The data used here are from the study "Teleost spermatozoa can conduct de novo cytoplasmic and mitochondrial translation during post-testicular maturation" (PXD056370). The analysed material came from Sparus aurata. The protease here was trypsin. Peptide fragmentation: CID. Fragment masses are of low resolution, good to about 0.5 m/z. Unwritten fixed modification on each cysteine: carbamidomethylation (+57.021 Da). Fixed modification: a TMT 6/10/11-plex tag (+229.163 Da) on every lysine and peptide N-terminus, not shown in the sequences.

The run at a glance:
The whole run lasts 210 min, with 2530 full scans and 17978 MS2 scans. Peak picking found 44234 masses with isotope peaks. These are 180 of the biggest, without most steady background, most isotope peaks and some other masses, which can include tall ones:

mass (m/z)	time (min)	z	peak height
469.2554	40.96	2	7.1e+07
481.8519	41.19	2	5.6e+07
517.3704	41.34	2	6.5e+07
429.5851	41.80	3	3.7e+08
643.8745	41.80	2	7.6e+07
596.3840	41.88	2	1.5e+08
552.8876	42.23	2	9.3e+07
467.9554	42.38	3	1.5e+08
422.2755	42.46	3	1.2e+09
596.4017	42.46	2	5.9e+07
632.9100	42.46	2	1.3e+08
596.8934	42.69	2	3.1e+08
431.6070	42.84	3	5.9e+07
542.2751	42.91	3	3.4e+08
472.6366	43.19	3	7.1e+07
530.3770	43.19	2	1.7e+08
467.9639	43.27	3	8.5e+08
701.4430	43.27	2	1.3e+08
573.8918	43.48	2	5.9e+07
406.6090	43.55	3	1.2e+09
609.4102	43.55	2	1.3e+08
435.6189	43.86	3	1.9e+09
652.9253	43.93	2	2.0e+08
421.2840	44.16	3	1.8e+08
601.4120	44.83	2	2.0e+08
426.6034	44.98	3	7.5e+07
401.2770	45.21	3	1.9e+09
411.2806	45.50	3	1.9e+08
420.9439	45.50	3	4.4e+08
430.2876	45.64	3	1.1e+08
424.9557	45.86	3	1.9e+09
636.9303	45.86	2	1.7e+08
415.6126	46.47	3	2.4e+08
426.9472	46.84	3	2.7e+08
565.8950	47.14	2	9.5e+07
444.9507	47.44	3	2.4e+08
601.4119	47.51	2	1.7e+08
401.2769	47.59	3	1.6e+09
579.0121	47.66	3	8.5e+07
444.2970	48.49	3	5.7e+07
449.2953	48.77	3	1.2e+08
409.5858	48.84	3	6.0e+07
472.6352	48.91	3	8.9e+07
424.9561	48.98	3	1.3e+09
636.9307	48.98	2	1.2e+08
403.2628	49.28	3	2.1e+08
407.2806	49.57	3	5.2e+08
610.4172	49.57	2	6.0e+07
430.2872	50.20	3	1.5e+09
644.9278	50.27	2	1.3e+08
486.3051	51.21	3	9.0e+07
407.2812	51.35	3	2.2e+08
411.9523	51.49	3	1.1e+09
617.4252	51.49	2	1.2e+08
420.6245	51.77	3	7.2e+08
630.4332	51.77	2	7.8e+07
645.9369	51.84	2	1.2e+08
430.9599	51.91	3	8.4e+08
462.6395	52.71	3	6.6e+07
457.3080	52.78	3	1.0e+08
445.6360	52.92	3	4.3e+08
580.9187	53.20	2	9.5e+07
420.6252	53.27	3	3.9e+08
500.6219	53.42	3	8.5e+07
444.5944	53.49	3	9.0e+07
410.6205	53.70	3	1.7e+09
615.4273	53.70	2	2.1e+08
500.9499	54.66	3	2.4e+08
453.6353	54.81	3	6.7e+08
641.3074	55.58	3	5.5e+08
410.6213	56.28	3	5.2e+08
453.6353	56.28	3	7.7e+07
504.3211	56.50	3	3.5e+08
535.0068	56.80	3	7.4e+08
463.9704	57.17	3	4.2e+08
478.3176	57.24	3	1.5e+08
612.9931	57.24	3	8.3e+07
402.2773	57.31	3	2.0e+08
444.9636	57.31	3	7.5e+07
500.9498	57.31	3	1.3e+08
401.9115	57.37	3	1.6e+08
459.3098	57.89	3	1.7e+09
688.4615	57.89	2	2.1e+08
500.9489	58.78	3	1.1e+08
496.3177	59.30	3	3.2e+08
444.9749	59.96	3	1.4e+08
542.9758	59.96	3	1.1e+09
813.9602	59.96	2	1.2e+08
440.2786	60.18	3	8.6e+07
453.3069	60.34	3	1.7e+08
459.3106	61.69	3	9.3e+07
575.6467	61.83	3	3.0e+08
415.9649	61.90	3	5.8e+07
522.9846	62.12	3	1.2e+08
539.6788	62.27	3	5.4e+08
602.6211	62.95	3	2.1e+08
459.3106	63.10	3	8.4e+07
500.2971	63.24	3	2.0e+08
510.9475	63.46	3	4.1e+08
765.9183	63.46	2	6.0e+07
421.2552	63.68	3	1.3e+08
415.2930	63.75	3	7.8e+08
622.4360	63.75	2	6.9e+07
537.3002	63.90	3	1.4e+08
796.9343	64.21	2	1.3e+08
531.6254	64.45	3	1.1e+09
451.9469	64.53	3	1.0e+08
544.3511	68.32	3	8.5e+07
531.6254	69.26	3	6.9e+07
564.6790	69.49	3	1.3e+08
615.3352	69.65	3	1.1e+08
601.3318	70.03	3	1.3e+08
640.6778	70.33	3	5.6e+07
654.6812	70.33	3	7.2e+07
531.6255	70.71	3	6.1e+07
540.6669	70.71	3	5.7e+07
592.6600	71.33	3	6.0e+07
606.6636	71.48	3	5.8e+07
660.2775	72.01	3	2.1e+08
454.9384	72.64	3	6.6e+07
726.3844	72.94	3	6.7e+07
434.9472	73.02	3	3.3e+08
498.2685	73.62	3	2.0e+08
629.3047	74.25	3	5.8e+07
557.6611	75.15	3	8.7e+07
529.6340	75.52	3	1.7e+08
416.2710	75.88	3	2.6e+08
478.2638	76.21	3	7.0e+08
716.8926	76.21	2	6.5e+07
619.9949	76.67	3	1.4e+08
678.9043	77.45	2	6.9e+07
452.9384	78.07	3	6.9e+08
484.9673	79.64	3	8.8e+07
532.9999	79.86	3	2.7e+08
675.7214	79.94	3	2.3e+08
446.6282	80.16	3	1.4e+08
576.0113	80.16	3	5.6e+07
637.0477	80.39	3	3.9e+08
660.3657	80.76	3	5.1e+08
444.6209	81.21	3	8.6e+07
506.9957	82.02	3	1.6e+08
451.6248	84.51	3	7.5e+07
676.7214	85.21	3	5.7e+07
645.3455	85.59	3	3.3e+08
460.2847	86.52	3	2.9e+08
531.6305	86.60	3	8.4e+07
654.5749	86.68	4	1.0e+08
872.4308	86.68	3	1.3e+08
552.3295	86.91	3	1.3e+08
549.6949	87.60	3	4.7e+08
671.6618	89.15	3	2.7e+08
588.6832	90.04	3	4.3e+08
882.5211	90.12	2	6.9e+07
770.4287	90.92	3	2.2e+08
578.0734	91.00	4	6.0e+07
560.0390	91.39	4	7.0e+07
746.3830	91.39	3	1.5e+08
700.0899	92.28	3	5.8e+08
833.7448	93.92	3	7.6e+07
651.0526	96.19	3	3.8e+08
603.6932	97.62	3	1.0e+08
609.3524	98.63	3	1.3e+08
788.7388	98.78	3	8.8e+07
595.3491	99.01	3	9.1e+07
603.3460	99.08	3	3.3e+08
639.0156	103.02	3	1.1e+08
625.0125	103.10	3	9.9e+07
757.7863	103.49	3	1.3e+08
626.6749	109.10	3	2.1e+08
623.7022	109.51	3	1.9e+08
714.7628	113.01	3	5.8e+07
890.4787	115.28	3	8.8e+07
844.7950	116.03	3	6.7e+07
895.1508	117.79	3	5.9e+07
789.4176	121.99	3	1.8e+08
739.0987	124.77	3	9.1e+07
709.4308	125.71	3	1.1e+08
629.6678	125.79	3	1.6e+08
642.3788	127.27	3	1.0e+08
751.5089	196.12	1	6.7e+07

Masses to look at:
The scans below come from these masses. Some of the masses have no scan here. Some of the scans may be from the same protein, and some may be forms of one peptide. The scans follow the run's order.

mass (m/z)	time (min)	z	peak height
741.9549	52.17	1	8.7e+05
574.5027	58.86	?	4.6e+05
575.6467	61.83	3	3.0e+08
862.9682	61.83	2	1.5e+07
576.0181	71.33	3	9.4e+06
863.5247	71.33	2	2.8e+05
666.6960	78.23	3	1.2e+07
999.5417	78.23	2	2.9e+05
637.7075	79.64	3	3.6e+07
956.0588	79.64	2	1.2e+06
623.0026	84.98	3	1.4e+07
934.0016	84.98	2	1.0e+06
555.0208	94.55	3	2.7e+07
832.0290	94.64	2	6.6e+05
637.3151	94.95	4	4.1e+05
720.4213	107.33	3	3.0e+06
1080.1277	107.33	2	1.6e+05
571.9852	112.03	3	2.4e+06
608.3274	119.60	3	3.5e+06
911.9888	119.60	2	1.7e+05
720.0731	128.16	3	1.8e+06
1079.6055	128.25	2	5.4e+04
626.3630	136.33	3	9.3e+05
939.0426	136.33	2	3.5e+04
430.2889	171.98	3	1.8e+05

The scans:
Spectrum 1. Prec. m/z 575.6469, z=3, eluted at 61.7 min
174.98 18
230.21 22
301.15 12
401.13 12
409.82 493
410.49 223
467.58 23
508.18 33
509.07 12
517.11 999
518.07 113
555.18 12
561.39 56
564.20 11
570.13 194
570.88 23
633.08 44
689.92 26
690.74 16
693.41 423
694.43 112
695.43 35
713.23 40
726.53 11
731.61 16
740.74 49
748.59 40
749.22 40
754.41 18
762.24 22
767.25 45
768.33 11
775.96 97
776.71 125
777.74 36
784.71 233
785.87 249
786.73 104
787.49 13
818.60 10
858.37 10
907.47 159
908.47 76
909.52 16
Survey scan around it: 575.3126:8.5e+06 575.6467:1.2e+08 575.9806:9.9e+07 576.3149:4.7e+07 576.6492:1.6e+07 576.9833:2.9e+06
Leading candidate: AGGYDVDKNTAR, probability 99%
Interpreted peaks:
174.98 18 unknown
230.21 22 unknown
301.15 12 unknown
401.13 12 unknown
409.82 493 y_5(2+)
410.49 223 unknown
467.58 23 y_6(2+)
508.18 33 unknown
509.07 12 unknown
517.11 999 y_7(2+)
518.07 113 unknown
555.18 12 unknown
561.39 56 unknown
564.20 11 unknown
570.13 194 unknown
570.88 23 unknown
633.08 44 b_8(2+)
689.92 26 b_9(2+)
690.74 16 unknown
693.41 423 b_5
694.43 112 b_5+i
695.43 35 unknown
713.23 40 y_11(2+)
726.53 11 unknown
731.61 16 unknown
740.74 49 b_10(2+)
748.59 40 unknown
749.22 40 unknown
754.41 18 unknown
762.24 22 unknown
767.25 45 unknown
768.33 11 unknown
775.96 97 b_11(2+)
776.71 125 unknown
777.74 36 unknown
784.71 233 unknown
785.87 249 unknown
786.73 104 unknown
787.49 13 unknown
818.60 10 unknown
858.37 10 unknown
907.47 159 b_7
908.47 76 b_7+i
909.52 16 unknown

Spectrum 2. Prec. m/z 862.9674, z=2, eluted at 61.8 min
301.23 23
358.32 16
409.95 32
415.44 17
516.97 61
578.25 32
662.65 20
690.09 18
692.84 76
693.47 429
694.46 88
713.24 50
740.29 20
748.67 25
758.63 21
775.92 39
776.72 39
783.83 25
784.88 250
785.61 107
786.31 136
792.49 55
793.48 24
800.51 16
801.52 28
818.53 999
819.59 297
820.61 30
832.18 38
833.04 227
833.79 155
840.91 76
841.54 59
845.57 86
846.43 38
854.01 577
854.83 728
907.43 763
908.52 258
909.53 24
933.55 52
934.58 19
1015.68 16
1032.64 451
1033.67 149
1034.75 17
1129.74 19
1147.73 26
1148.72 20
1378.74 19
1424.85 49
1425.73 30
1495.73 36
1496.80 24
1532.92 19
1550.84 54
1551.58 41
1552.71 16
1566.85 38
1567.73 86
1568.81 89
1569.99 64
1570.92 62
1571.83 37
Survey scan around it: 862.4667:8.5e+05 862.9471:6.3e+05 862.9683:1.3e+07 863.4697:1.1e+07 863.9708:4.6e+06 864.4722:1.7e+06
Same neutral mass as scan 1, in a different charge state and at about the same time. The peaks in common include that scan's b_5, b_7, b_11(2+) and y_7(2+).
Leading candidate: AGGYDVDKNTAR, probability 99%
Interpreted peaks:
301.23 23 b_1
358.32 16 b_2
409.95 32 unknown
415.44 17 unknown
516.97 61 y_7(2+)
578.25 32 b_4
662.65 20 unknown
690.09 18 unknown
692.84 76 unknown
693.47 429 b_5
694.46 88 b_5+i
713.24 50 unknown
740.29 20 unknown
748.67 25 unknown
758.63 21 unknown
775.92 39 b_11(2+)
776.72 39 unknown
783.83 25 unknown
784.88 250 unknown
785.61 107 unknown
786.31 136 unknown
792.49 55 b_6
793.48 24 b_6+i
800.51 16 y_5-18
801.52 28 y_5-17
818.53 999 y_5
819.59 297 y_5+i
820.61 30 unknown
832.18 38 unknown
833.04 227 unknown
833.79 155 unknown
840.91 76 unknown
841.54 59 unknown
845.57 86 unknown
846.43 38 unknown
854.01 577 p-18(2+)
854.83 728 p-17(2+)
907.43 763 b_7
908.52 258 b_7+i
909.53 24 unknown
933.55 52 y_6
934.58 19 y_6+i
1015.68 16 unknown
1032.64 451 y_7
1033.67 149 y_7+i
1034.75 17 unknown
1129.74 19 y_8-18
1147.73 26 y_8
1148.72 20 y_8+i
1378.74 19 b_9
1424.85 49 y_11
1425.73 30 y_11+i
1495.73 36 unknown
1496.80 24 unknown
1532.92 19 b_11-18
1550.84 54 b_11
1551.58 41 unknown
1552.71 16 unknown
1566.85 38 unknown
1567.73 86 unknown
1568.81 89 unknown
1569.99 64 unknown
1570.92 62 unknown
1571.83 37 unknown

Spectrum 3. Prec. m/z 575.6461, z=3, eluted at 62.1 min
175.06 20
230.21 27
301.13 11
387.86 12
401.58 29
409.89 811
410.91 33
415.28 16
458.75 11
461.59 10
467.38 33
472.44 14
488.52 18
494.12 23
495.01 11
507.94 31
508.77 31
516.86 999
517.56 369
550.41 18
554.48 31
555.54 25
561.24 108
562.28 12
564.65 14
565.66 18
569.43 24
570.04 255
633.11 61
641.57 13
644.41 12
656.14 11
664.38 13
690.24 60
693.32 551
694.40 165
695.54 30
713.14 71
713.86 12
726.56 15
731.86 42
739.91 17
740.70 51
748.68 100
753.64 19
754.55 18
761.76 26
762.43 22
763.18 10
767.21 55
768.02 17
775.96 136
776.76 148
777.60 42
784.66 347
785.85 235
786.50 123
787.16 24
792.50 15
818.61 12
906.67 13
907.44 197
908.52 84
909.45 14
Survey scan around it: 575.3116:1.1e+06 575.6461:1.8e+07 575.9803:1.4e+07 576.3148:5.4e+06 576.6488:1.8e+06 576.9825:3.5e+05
Same precursor as scan 1 and at about the same time. The peaks in common include scan 1's b_7, b_8(2+), b_10(2+), b_11(2+), y_5(2+), y_6(2+), y_7(2+) and y_11(2+).
Leading candidate: AGGYDVDKNTAR, probability 99%
Interpreted peaks:
175.06 20 y_1
230.21 27 unknown
301.13 11 unknown
387.86 12 unknown
401.58 29 unknown
409.89 811 y_5(2+)
410.91 33 unknown
415.28 16 unknown
458.75 11 unknown
461.59 10 unknown
467.38 33 y_6(2+)
472.44 14 unknown
488.52 18 unknown
494.12 23 unknown
495.01 11 unknown
507.94 31 y_7-18(2+)
508.77 31 unknown
516.86 999 y_7(2+)
517.56 369 unknown
550.41 18 unknown
554.48 31 unknown
555.54 25 unknown
561.24 108 unknown
562.28 12 unknown
564.65 14 unknown
565.66 18 unknown
569.43 24 unknown
570.04 255 p-18(3+)
633.11 61 b_8(2+)
641.57 13 unknown
644.41 12 unknown
656.14 11 unknown
664.38 13 unknown
690.24 60 unknown
693.32 551 b_5
694.40 165 b_5+i
695.54 30 unknown
713.14 71 y_11(2+)
713.86 12 unknown
726.56 15 unknown
731.86 42 unknown
739.91 17 unknown
740.70 51 b_10(2+)
748.68 100 unknown
753.64 19 unknown
754.55 18 unknown
761.76 26 unknown
762.43 22 unknown
763.18 10 unknown
767.21 55 unknown
768.02 17 unknown
775.96 136 b_11(2+)
776.76 148 unknown
777.60 42 unknown
784.66 347 unknown
785.85 235 unknown
786.50 123 unknown
787.16 24 unknown
792.50 15 unknown
818.61 12 unknown
906.67 13 unknown
907.44 197 b_7
908.52 84 b_7+i
909.45 14 unknown

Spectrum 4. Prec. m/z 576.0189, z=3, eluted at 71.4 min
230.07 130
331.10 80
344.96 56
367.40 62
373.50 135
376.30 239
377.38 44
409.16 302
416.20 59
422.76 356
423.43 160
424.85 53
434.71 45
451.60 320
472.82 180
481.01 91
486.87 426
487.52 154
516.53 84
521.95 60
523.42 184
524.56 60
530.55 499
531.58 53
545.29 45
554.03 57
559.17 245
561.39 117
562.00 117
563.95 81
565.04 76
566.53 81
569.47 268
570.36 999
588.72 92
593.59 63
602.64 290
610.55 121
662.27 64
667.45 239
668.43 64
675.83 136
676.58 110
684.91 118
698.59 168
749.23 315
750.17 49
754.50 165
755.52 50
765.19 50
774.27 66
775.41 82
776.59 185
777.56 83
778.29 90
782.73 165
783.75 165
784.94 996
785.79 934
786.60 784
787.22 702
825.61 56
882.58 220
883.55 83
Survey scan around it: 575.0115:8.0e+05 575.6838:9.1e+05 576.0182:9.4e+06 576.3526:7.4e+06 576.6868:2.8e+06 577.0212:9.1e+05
Leading candidate: TKGVGASGSFK, probability 99%
Interpreted peaks:
230.07 130 unknown
331.10 80 unknown
344.96 56 b_2(2+)
367.40 62 unknown
373.50 135 b_3(2+)
376.30 239 y_1
377.38 44 y_1+i
409.16 302 unknown
416.20 59 unknown
422.76 356 b_4(2+)
423.43 160 unknown
424.85 53 unknown
434.71 45 unknown
451.60 320 b_5(2+)
472.82 180 unknown
481.01 91 unknown
486.87 426 b_6(2+)
487.52 154 unknown
516.53 84 unknown
521.95 60 unknown
523.42 184 y_2
524.56 60 y_2+i
530.55 499 b_7(2+)
531.58 53 unknown
545.29 45 unknown
554.03 57 unknown
559.17 245 b_8(2+)
561.39 117 unknown
562.00 117 unknown
563.95 81 unknown
565.04 76 unknown
566.53 81 unknown
569.47 268 unknown
570.36 999 p-18(3+)
588.72 92 unknown
593.59 63 unknown
602.64 290 b_9(2+)
610.55 121 y_3
662.27 64 unknown
667.45 239 y_4
668.43 64 y_4+i
675.83 136 b_10(2+)
676.58 110 unknown
684.91 118 unknown
698.59 168 y_10(2+)
749.23 315 unknown
750.17 49 unknown
754.50 165 y_5
755.52 50 y_5+i
765.19 50 unknown
774.27 66 unknown
775.41 82 unknown
776.59 185 unknown
777.56 83 unknown
778.29 90 unknown
782.73 165 unknown
783.75 165 unknown
784.94 996 unknown
785.79 934 unknown
786.60 784 unknown
787.22 702 unknown
825.61 56 y_6
882.58 220 y_7
883.55 83 y_7+i

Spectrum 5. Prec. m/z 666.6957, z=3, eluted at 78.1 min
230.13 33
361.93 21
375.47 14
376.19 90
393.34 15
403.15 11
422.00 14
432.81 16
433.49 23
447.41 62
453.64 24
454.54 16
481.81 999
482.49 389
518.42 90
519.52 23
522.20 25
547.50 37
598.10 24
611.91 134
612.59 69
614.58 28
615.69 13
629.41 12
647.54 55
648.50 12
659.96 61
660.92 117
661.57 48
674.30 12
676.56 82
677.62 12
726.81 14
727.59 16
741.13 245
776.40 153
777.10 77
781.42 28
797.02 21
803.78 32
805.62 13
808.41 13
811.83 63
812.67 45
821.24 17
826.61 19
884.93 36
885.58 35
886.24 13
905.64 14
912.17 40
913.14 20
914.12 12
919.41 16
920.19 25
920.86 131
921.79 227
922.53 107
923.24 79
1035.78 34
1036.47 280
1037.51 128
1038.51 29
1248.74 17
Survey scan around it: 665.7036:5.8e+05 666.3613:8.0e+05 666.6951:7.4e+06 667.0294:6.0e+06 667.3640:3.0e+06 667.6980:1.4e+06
Leading candidate: YKPDMEEEAAK, probability 99%
Interpreted peaks:
230.13 33 unknown
361.93 21 unknown
375.47 14 unknown
376.19 90 y_1
393.34 15 unknown
403.15 11 unknown
422.00 14 unknown
432.81 16 unknown
433.49 23 unknown
447.41 62 y_2
453.64 24 unknown
454.54 16 unknown
481.81 999 b_4(2+)
482.49 389 unknown
518.42 90 y_3
519.52 23 y_3+i
522.20 25 unknown
547.50 37 b_5(2+)
598.10 24 unknown
611.91 134 b_6(2+)
612.59 69 unknown
614.58 28 unknown
615.69 13 unknown
629.41 12 unknown
647.54 55 y_4
648.50 12 y_4+i
659.96 61 unknown
660.92 117 p-18(3+)
661.57 48 unknown
674.30 12 unknown
676.56 82 b_7(2+)
677.62 12 unknown
726.81 14 unknown
727.59 16 unknown
741.13 245 b_8(2+)
776.40 153 y_5 or b_9(2+)
777.10 77 unknown
781.42 28 unknown
797.02 21 unknown
803.78 32 unknown
805.62 13 unknown
808.41 13 unknown
811.83 63 b_10(2+)
812.67 45 unknown
821.24 17 unknown
826.61 19 unknown
884.93 36 unknown
885.58 35 unknown
886.24 13 unknown
905.64 14 unknown
912.17 40 unknown
913.14 20 unknown
914.12 12 unknown
919.41 16 unknown
920.19 25 unknown
920.86 131 unknown
921.79 227 unknown
922.53 107 unknown
923.24 79 unknown
1035.78 34 unknown
1036.47 280 y_7
1037.51 128 y_7+i
1038.51 29 unknown
1248.74 17 unknown

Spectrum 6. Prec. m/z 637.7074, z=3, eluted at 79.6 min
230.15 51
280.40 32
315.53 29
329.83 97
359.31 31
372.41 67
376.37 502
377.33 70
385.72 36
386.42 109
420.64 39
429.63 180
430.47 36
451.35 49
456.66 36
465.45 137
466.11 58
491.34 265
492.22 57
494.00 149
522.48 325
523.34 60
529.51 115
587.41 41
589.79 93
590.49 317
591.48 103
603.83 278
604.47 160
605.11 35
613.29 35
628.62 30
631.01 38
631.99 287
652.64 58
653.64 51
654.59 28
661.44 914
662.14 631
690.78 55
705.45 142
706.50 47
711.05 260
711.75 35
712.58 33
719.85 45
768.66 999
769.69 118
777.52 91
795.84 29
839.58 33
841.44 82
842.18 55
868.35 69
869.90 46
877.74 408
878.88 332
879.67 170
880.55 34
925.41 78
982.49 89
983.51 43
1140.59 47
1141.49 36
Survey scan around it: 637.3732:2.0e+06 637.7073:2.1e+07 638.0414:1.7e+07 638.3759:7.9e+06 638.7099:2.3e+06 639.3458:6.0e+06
Leading candidate: KALSAGGYDVDK, probability 99%
Interpreted peaks:
230.15 51 unknown
280.40 32 unknown
315.53 29 unknown
329.83 97 b_2(2+)
359.31 31 y_1-17
372.41 67 unknown
376.37 502 y_1
377.33 70 y_1+i
385.72 36 unknown
386.42 109 b_3(2+)
420.64 39 unknown
429.63 180 unknown
430.47 36 unknown
451.35 49 unknown
456.66 36 unknown
465.45 137 b_5(2+)
466.11 58 unknown
491.34 265 y_2
492.22 57 y_2+i
494.00 149 b_6(2+)
522.48 325 b_7(2+)
523.34 60 unknown
529.51 115 unknown
587.41 41 b_1
589.79 93 unknown
590.49 317 y_3
591.48 103 y_3+i
603.83 278 b_8(2+)
604.47 160 unknown
605.11 35 unknown
613.29 35 unknown
628.62 30 unknown
631.01 38 unknown
631.99 287 p-18(3+)
652.64 58 unknown
653.64 51 unknown
654.59 28 unknown
661.44 914 b_9(2+)
662.14 631 unknown
690.78 55 unknown
705.45 142 y_4
706.50 47 y_4+i
711.05 260 b_10(2+)
711.75 35 unknown
712.58 33 unknown
719.85 45 unknown
768.66 999 b_11(2+)
769.69 118 unknown
777.52 91 unknown
795.84 29 unknown
839.58 33 unknown
841.44 82 unknown
842.18 55 unknown
868.35 69 unknown
869.90 46 unknown
877.74 408 unknown
878.88 332 unknown
879.67 170 unknown
880.55 34 unknown
925.41 78 y_6
982.49 89 y_7
983.51 43 y_7+i
1140.59 47 y_9
1141.49 36 y_9+i

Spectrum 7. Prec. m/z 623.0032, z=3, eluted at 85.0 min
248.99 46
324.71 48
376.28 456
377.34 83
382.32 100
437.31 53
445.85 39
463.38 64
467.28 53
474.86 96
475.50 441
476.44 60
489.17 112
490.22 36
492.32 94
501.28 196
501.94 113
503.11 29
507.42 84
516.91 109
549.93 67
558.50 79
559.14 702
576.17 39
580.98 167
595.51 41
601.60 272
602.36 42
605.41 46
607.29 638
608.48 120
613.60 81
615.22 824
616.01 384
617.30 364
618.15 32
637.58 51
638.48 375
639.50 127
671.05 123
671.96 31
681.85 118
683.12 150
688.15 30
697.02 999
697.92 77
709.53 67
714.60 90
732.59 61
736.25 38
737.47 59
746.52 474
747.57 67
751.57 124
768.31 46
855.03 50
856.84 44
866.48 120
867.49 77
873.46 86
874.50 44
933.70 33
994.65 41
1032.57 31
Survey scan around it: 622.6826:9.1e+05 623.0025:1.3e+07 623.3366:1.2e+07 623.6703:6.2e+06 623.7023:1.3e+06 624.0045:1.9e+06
Leading candidate: YVDEHQDLYVK, probability 99%
Interpreted peaks:
248.99 46 unknown
324.71 48 unknown
376.28 456 y_1
377.34 83 y_1+i
382.32 100 unknown
437.31 53 b_5(2+)
445.85 39 unknown
463.38 64 unknown
467.28 53 unknown
474.86 96 unknown
475.50 441 y_2
476.44 60 y_2+i
489.17 112 unknown
490.22 36 unknown
492.32 94 b_2
501.28 196 b_6(2+)
501.94 113 unknown
503.11 29 unknown
507.42 84 unknown
516.91 109 unknown
549.93 67 unknown
558.50 79 unknown
559.14 702 b_7(2+)
576.17 39 unknown
580.98 167 unknown
595.51 41 unknown
601.60 272 unknown
602.36 42 unknown
605.41 46 unknown
607.29 638 b_3
608.48 120 b_3+i
613.60 81 unknown
615.22 824 b_8(2+)
616.01 384 unknown
617.30 364 p-18(3+)
618.15 32 unknown
637.58 51 unknown
638.48 375 y_3
639.50 127 y_3+i
671.05 123 unknown
671.96 31 unknown
681.85 118 unknown
683.12 150 unknown
688.15 30 unknown
697.02 999 b_9(2+)
697.92 77 unknown
709.53 67 unknown
714.60 90 unknown
732.59 61 unknown
736.25 38 b_4
737.47 59 unknown
746.52 474 b_10(2+)
747.57 67 unknown
751.57 124 y_4
768.31 46 unknown
855.03 50 unknown
856.84 44 unknown
866.48 120 y_5
867.49 77 y_5+i
873.46 86 b_5
874.50 44 b_5+i
933.70 33 unknown
994.65 41 y_6
1032.57 31 unknown

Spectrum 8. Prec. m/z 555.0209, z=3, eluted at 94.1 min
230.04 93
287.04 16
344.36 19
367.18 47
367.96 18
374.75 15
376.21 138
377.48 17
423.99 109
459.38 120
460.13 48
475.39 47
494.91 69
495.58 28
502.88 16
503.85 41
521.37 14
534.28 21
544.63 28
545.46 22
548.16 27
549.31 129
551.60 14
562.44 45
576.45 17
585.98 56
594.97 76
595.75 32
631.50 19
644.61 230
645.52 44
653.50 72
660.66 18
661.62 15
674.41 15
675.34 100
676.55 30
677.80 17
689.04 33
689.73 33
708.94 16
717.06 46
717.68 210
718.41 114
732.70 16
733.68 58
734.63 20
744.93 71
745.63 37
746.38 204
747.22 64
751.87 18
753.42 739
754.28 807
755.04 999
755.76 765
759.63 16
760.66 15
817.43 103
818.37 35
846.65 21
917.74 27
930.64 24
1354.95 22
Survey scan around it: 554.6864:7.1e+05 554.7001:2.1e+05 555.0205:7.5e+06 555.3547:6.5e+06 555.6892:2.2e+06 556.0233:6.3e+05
Leading candidate: GGMSLAALKK, probability 99%
Interpreted peaks:
230.04 93 unknown
287.04 16 unknown
344.36 19 unknown
367.18 47 unknown
367.96 18 unknown
374.75 15 unknown
376.21 138 y_1
377.48 17 unknown
423.99 109 y_3(2+)
459.38 120 y_4(2+)
460.13 48 unknown
475.39 47 unknown
494.91 69 y_5(2+)
495.58 28 unknown
502.88 16 unknown
503.85 41 unknown
521.37 14 unknown
534.28 21 a_4
544.63 28 unknown
545.46 22 unknown
548.16 27 unknown
549.31 129 p-18(3+)
551.60 14 unknown
562.44 45 unknown
576.45 17 unknown
585.98 56 y_7-18(2+)
594.97 76 y_7(2+)
595.75 32 unknown
631.50 19 unknown
644.61 230 b_9(2+)
645.52 44 unknown
653.50 72 unknown
660.66 18 unknown
661.62 15 unknown
674.41 15 unknown
675.34 100 b_5
676.55 30 unknown
677.80 17 unknown
689.04 33 y_9(2+)
689.73 33 unknown
708.94 16 unknown
717.06 46 unknown
717.68 210 unknown
718.41 114 a_6
732.70 16 unknown
733.68 58 unknown
734.63 20 unknown
744.93 71 unknown
745.63 37 unknown
746.38 204 b_6
747.22 64 b_6+i
751.87 18 unknown
753.42 739 unknown
754.28 807 unknown
755.04 999 unknown
755.76 765 unknown
759.63 16 unknown
760.66 15 unknown
817.43 103 b_7
818.37 35 b_7+i
846.65 21 y_3
917.74 27 y_4
930.64 24 b_8
1354.95 22 unknown

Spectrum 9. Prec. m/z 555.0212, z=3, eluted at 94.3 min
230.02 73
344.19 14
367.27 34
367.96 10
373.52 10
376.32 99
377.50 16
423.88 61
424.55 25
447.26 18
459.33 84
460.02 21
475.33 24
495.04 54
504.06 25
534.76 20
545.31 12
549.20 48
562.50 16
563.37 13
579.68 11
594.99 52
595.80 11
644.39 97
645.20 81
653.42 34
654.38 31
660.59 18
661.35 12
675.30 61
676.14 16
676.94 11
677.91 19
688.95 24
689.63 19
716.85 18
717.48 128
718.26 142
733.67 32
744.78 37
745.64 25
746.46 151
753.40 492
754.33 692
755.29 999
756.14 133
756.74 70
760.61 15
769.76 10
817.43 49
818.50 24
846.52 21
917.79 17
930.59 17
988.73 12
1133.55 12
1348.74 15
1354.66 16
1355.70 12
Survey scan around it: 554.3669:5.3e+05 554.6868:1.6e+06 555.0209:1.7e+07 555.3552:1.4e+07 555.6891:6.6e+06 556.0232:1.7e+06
The same precursor as scan 8 and at about the same time. Recurring here: that scan's b_9(2+), y_1, y_3, y_3(2+), y_4(2+), y_5(2+), y_7(2+) and y_9(2+).
Leading candidate: GGMSLAALKK, probability 99%
Interpreted peaks:
230.02 73 unknown
344.19 14 unknown
367.27 34 y_2(2+)
367.96 10 unknown
373.52 10 unknown
376.32 99 y_1
377.50 16 y_1+i
423.88 61 y_3(2+)
424.55 25 unknown
447.26 18 unknown
459.33 84 y_4(2+)
460.02 21 unknown
475.33 24 b_3
495.04 54 y_5(2+)
504.06 25 unknown
534.76 20 unknown
545.31 12 unknown
549.20 48 p-18(3+)
562.50 16 unknown
563.37 13 unknown
579.68 11 unknown
594.99 52 y_7(2+)
595.80 11 unknown
644.39 97 b_9(2+)
645.20 81 unknown
653.42 34 unknown
654.38 31 unknown
660.59 18 unknown
661.35 12 unknown
675.30 61 b_5
676.14 16 b_5+i
676.94 11 unknown
677.91 19 unknown
688.95 24 y_9(2+)
689.63 19 unknown
716.85 18 unknown
717.48 128 unknown
718.26 142 unknown
733.67 32 y_2
744.78 37 unknown
745.64 25 unknown
746.46 151 b_6
753.40 492 unknown
754.33 692 unknown
755.29 999 unknown
756.14 133 unknown
756.74 70 unknown
760.61 15 unknown
769.76 10 unknown
817.43 49 b_7
818.50 24 b_7+i
846.52 21 y_3
917.79 17 unknown
930.59 17 b_8
988.73 12 y_5
1133.55 12 unknown
1348.74 15 unknown
1354.66 16 unknown
1355.70 12 unknown

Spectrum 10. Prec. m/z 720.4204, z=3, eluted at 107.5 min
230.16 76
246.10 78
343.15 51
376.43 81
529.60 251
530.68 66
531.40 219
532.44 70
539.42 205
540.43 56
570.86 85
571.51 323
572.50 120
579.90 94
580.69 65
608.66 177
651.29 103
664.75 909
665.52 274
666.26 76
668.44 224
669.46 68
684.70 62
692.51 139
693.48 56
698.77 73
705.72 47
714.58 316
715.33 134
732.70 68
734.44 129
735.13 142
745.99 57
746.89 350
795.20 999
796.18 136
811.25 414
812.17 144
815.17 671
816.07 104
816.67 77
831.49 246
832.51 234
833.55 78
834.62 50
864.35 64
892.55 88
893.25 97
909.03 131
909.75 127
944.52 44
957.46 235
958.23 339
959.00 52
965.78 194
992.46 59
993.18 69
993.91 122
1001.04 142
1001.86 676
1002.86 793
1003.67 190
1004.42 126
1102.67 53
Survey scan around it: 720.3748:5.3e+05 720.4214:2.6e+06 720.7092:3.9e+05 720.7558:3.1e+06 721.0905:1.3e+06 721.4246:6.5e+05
Leading candidate: LLDKETGLYEYK, probability 99%
Interpreted peaks:
230.16 76 unknown
246.10 78 unknown
343.15 51 unknown
376.43 81 y_1
529.60 251 b_5(2+)
530.68 66 unknown
531.40 219 unknown
532.44 70 unknown
539.42 205 y_2
540.43 56 y_2+i
570.86 85 unknown
571.51 323 b_3
572.50 120 b_3+i
579.90 94 b_6(2+)
580.69 65 unknown
608.66 177 b_7(2+)
651.29 103 unknown
664.75 909 b_8(2+)
665.52 274 unknown
666.26 76 unknown
668.44 224 y_3
669.46 68 y_3+i
684.70 62 unknown
692.51 139 unknown
693.48 56 unknown
698.77 73 unknown
705.72 47 unknown
714.58 316 p-18(3+)
715.33 134 unknown
732.70 68 unknown
734.44 129 unknown
735.13 142 unknown
745.99 57 unknown
746.89 350 b_9(2+)
795.20 999 y_9(2+)
796.18 136 unknown
811.25 414 b_10(2+)
812.17 144 unknown
815.17 671 unknown
816.07 104 unknown
816.67 77 unknown
831.49 246 y_4
832.51 234 unknown
833.55 78 unknown
834.62 50 unknown
864.35 64 unknown
892.55 88 b_11(2+)
893.25 97 unknown
909.03 131 y_11(2+)
909.75 127 unknown
944.52 44 y_5
957.46 235 unknown
958.23 339 unknown
959.00 52 unknown
965.78 194 unknown
992.46 59 unknown
993.18 69 unknown
993.91 122 unknown
1001.04 142 unknown
1001.86 676 unknown
1002.86 793 unknown
1003.67 190 unknown
1004.42 126 unknown
1102.67 53 y_7

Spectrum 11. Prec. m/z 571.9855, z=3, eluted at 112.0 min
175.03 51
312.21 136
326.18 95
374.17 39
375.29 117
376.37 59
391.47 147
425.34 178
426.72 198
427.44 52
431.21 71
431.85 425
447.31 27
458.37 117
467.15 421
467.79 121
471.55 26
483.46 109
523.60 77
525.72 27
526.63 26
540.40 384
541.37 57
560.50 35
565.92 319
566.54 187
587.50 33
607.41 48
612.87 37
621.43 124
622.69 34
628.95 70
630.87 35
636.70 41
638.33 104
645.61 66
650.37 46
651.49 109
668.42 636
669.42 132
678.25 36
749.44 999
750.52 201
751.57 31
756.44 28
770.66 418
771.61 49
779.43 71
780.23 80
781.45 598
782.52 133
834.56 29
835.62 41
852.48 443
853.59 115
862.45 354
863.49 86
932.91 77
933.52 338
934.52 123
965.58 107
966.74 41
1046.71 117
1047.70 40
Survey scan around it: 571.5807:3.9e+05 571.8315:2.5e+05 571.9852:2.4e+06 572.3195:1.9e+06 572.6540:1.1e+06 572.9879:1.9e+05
Leading candidate: LDYQIALQDLHR, probability 99%
Interpreted peaks:
175.03 51 y_1
312.21 136 y_2
326.18 95 unknown
374.17 39 unknown
375.29 117 b_4(2+)
376.37 59 unknown
391.47 147 y_6(2+)
425.34 178 y_3
426.72 198 y_7(2+)
427.44 52 unknown
431.21 71 unknown
431.85 425 b_5(2+)
447.31 27 unknown
458.37 117 b_2
467.15 421 b_6(2+)
467.79 121 unknown
471.55 26 unknown
483.46 109 y_8(2+)
523.60 77 unknown
525.72 27 unknown
526.63 26 unknown
540.40 384 y_4
541.37 57 y_4+i
560.50 35 unknown
565.92 319 p-18(3+)
566.54 187 unknown
587.50 33 unknown
607.41 48 unknown
612.87 37 unknown
621.43 124 b_3
622.69 34 unknown
628.95 70 y_10(2+)
630.87 35 unknown
636.70 41 unknown
638.33 104 unknown
645.61 66 b_9(2+)
650.37 46 y_5-18
651.49 109 unknown
668.42 636 y_5
669.42 132 y_5+i
678.25 36 unknown
749.44 999 b_4
750.52 201 b_4+i
751.57 31 unknown
756.44 28 unknown
770.66 418 b_11(2+)
771.61 49 unknown
779.43 71 unknown
780.23 80 unknown
781.45 598 y_6
782.52 133 y_6+i
834.56 29 unknown
835.62 41 unknown
852.48 443 y_7
853.59 115 y_7+i
862.45 354 b_5
863.49 86 b_5+i
932.91 77 unknown
933.52 338 b_6
934.52 123 b_6+i
965.58 107 y_8
966.74 41 y_8+i
1046.71 117 b_7
1047.70 40 b_7+i

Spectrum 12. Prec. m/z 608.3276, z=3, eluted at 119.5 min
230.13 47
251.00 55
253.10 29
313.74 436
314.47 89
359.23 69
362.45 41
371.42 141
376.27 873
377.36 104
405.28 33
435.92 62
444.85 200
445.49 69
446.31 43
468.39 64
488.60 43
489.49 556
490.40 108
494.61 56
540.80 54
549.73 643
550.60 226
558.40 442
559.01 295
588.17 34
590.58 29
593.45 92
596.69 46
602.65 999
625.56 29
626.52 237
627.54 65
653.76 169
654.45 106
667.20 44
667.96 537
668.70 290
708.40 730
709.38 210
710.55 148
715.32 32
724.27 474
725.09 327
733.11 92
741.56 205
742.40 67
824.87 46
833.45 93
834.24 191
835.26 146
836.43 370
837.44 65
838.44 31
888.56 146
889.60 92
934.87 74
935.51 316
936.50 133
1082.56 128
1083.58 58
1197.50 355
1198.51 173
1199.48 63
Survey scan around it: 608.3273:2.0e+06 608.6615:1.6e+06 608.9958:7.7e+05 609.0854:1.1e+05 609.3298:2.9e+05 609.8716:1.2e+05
Leading candidate: ESFDQVFDHLK, probability 99%
Interpreted peaks:
230.13 47 unknown
251.00 55 unknown
253.10 29 unknown
313.74 436 y_3(2+)
314.47 89 unknown
359.23 69 b_1
362.45 41 unknown
371.42 141 y_4(2+)
376.27 873 y_1
377.36 104 y_1+i
405.28 33 unknown
435.92 62 y_5-18(2+)
444.85 200 y_5(2+)
445.49 69 unknown
446.31 43 b_2
468.39 64 b_6(2+)
488.60 43 unknown
489.49 556 y_2
490.40 108 y_2+i
494.61 56 y_6(2+)
540.80 54 unknown
549.73 643 unknown
550.60 226 unknown
558.40 442 y_7(2+)
559.01 295 unknown
588.17 34 unknown
590.58 29 unknown
593.45 92 b_3
596.69 46 unknown
602.65 999 p-18(3+)
625.56 29 unknown
626.52 237 y_3
627.54 65 y_3+i
653.76 169 unknown
654.45 106 unknown
667.20 44 unknown
667.96 537 b_9(2+)
668.70 290 unknown
708.40 730 b_4
709.38 210 b_4+i
710.55 148 unknown
715.32 32 unknown
724.27 474 b_10(2+)
725.09 327 unknown
733.11 92 y_10(2+)
741.56 205 y_4
742.40 67 y_4+i
824.87 46 unknown
833.45 93 unknown
834.24 191 unknown
835.26 146 unknown
836.43 370 b_5
837.44 65 b_5+i
838.44 31 unknown
888.56 146 y_5
889.60 92 y_5+i
934.87 74 unknown
935.51 316 b_6
936.50 133 b_6+i
1082.56 128 b_7
1083.58 58 b_7+i
1197.50 355 b_8
1198.51 173 b_8+i
1199.48 63 unknown

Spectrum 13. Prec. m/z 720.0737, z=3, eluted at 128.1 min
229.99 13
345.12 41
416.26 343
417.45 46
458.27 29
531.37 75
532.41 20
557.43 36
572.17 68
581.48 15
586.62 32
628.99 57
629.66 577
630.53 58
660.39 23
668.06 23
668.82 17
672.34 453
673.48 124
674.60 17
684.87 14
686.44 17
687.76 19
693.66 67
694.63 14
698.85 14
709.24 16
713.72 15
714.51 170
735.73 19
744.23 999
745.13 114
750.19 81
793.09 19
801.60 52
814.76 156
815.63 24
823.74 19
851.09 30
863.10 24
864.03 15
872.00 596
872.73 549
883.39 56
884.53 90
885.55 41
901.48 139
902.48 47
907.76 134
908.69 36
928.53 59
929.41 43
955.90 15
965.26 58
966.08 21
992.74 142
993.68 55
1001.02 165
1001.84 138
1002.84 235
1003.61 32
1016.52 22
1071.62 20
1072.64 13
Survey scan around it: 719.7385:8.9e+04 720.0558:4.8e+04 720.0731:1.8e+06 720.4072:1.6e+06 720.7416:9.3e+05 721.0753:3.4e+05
Leading candidate: DLVDLKDQLEDIQR, probability 99%
Interpreted peaks:
229.99 13 unknown
345.12 41 b_1
416.26 343 y_3
417.45 46 y_3+i
458.27 29 b_2
531.37 75 y_4
532.41 20 y_4+i
557.43 36 b_3
572.17 68 unknown
581.48 15 unknown
586.62 32 unknown
628.99 57 unknown
629.66 577 b_7(2+)
630.53 58 unknown
660.39 23 y_5
668.06 23 unknown
668.82 17 unknown
672.34 453 b_4
673.48 124 b_4+i
674.60 17 unknown
684.87 14 unknown
686.44 17 unknown
687.76 19 unknown
693.66 67 b_8(2+)
694.63 14 unknown
698.85 14 unknown
709.24 16 unknown
713.72 15 unknown
714.51 170 p-18(3+)
735.73 19 unknown
744.23 999 y_10(2+)
745.13 114 unknown
750.19 81 b_9(2+)
793.09 19 unknown
801.60 52 y_11(2+)
814.76 156 b_10(2+)
815.63 24 unknown
823.74 19 unknown
851.09 30 y_12(2+)
863.10 24 b_11-18(2+)
864.03 15 unknown
872.00 596 b_11(2+)
872.73 549 unknown
883.39 56 unknown
884.53 90 y_7-17
885.55 41 y_7-17+i
901.48 139 y_7
902.48 47 y_7+i
907.76 134 y_13(2+)
908.69 36 unknown
928.53 59 b_12(2+)
929.41 43 unknown
955.90 15 unknown
965.26 58 unknown
966.08 21 unknown
992.74 142 b_13(2+)
993.68 55 unknown
1001.02 165 unknown
1001.84 138 unknown
1002.84 235 unknown
1003.61 32 unknown
1016.52 22 y_8
1071.62 20 unknown
1072.64 13 unknown

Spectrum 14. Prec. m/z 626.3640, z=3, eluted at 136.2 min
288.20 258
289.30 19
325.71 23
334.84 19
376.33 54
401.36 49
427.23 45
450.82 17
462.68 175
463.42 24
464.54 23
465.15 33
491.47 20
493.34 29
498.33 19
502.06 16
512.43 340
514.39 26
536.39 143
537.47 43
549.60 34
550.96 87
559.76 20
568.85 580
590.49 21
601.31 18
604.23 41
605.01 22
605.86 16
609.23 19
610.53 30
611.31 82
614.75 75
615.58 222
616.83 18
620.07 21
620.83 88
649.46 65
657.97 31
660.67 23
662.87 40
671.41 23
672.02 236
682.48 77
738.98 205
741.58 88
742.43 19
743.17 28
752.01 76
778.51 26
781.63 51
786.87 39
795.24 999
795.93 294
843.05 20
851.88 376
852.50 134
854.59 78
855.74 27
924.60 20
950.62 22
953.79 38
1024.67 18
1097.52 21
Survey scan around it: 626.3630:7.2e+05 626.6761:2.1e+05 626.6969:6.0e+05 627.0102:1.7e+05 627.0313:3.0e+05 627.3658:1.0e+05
Leading candidate: HDADGQAVLLNLLLR, probability 99%
Interpreted peaks:
288.20 258 y_2
289.30 19 unknown
325.71 23 unknown
334.84 19 unknown
376.33 54 unknown
401.36 49 y_3
427.23 45 unknown
450.82 17 unknown
462.68 175 b_7(2+)
463.42 24 unknown
464.54 23 unknown
465.15 33 unknown
491.47 20 unknown
493.34 29 unknown
498.33 19 unknown
502.06 16 unknown
512.43 340 b_8(2+)
514.39 26 y_4
536.39 143 unknown
537.47 43 unknown
549.60 34 unknown
550.96 87 unknown
559.76 20 unknown
568.85 580 b_9(2+)
590.49 21 unknown
601.31 18 unknown
604.23 41 unknown
605.01 22 unknown
605.86 16 unknown
609.23 19 unknown
610.53 30 y_5-18
611.31 82 y_5-17
614.75 75 unknown
615.58 222 unknown
616.83 18 unknown
620.07 21 unknown
620.83 88 p-18(3+)
649.46 65 unknown
657.97 31 unknown
660.67 23 unknown
662.87 40 y_12(2+)
671.41 23 unknown
672.02 236 unknown
682.48 77 b_11(2+)
738.98 205 b_12(2+)
741.58 88 y_6
742.43 19 y_6+i
743.17 28 unknown
752.01 76 unknown
778.51 26 unknown
781.63 51 unknown
786.87 39 unknown
795.24 999 b_13(2+)
795.93 294 unknown
843.05 20 unknown
851.88 376 b_14(2+)
852.50 134 unknown
854.59 78 y_7
855.74 27 y_7+i
924.60 20 unknown
950.62 22 unknown
953.79 38 y_8
1024.67 18 y_9
1097.52 21 unknown

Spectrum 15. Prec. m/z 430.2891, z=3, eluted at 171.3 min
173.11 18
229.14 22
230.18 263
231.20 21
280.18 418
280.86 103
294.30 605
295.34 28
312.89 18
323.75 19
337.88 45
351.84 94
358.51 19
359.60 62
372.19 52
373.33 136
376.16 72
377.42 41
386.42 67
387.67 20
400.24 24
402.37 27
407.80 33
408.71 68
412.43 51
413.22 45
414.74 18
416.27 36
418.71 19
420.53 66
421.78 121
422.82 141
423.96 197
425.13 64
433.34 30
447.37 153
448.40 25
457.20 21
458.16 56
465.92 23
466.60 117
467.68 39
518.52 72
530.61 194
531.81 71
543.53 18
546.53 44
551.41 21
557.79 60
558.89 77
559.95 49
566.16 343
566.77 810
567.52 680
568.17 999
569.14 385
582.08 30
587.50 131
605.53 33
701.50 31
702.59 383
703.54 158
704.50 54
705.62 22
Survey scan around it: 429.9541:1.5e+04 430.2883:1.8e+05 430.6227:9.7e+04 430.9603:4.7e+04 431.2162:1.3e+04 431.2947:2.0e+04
Leading candidate: not identified

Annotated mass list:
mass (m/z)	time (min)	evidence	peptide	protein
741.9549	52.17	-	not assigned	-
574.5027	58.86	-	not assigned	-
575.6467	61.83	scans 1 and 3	AGGYDVDKNTAR	H15 domain-containing protein (A0A671TSE9)
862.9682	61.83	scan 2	AGGYDVDKNTAR	H15 domain-containing protein (A0A671TSE9)
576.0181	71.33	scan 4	TKGVGASGSFK	H15 domain-containing protein (A0A671TSE9)
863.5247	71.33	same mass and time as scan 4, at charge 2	TKGVGASGSFK	H15 domain-containing protein (A0A671TSE9)
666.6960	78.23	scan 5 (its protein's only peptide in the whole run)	YKPDMEEEAAK	PSMB7 (rests on one peptide)
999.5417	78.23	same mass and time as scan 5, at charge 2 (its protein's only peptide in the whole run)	YKPDMEEEAAK	PSMB7 (rests on one peptide)
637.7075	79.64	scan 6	KALSAGGYDVDK	Histone H1 (A0A671TIL1)
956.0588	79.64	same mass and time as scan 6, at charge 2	KALSAGGYDVDK	Histone H1 (A0A671TIL1)
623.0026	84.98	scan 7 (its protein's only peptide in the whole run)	YVDEHQDLYVK	CNDP2 (rests on one peptide)
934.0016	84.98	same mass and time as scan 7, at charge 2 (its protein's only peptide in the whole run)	YVDEHQDLYVK	CNDP2 (rests on one peptide)
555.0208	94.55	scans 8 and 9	GGMSLAALKK	H15 domain-containing protein (A0A671TSE9)
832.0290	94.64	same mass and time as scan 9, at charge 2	GGMSLAALKK	H15 domain-containing protein (A0A671TSE9)
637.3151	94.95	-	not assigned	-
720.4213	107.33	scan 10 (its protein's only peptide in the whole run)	LLDKETGLYEYK	PCTP (rests on one peptide)
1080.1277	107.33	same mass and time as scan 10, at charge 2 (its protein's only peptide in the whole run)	LLDKETGLYEYK	PCTP (rests on one peptide)
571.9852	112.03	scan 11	LDYQIALQDLHR	ATP5PB
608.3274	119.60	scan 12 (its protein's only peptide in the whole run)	ESFDQVFDHLK	DNAH12 (rests on one peptide)
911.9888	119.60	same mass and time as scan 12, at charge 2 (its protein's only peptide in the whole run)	ESFDQVFDHLK	DNAH12 (rests on one peptide)
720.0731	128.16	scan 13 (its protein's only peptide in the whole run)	DLVDLKDQLEDIQR	SLC35A4 upstream open reading frame protein-like (A0A671Y3R4) (rests on one peptide)
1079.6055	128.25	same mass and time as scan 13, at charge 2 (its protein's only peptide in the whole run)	DLVDLKDQLEDIQR	SLC35A4 upstream open reading frame protein-like (A0A671Y3R4) (rests on one peptide)
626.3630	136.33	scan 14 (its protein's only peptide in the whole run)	HDADGQAVLLNLLLR	PSMD3 (rests on one peptide)
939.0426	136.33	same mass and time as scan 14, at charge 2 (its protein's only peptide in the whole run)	HDADGQAVLLNLLLR	PSMD3 (rests on one peptide)
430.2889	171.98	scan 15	not assigned	-

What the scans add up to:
- Scans 1, 2, 3, 4, 8 and 9: 3 peptides of H15 domain-containing protein (LOC115593594, A0A671TSE9). These scans cover residues 47-56, 60-71 and 88-98 of its 173 residues.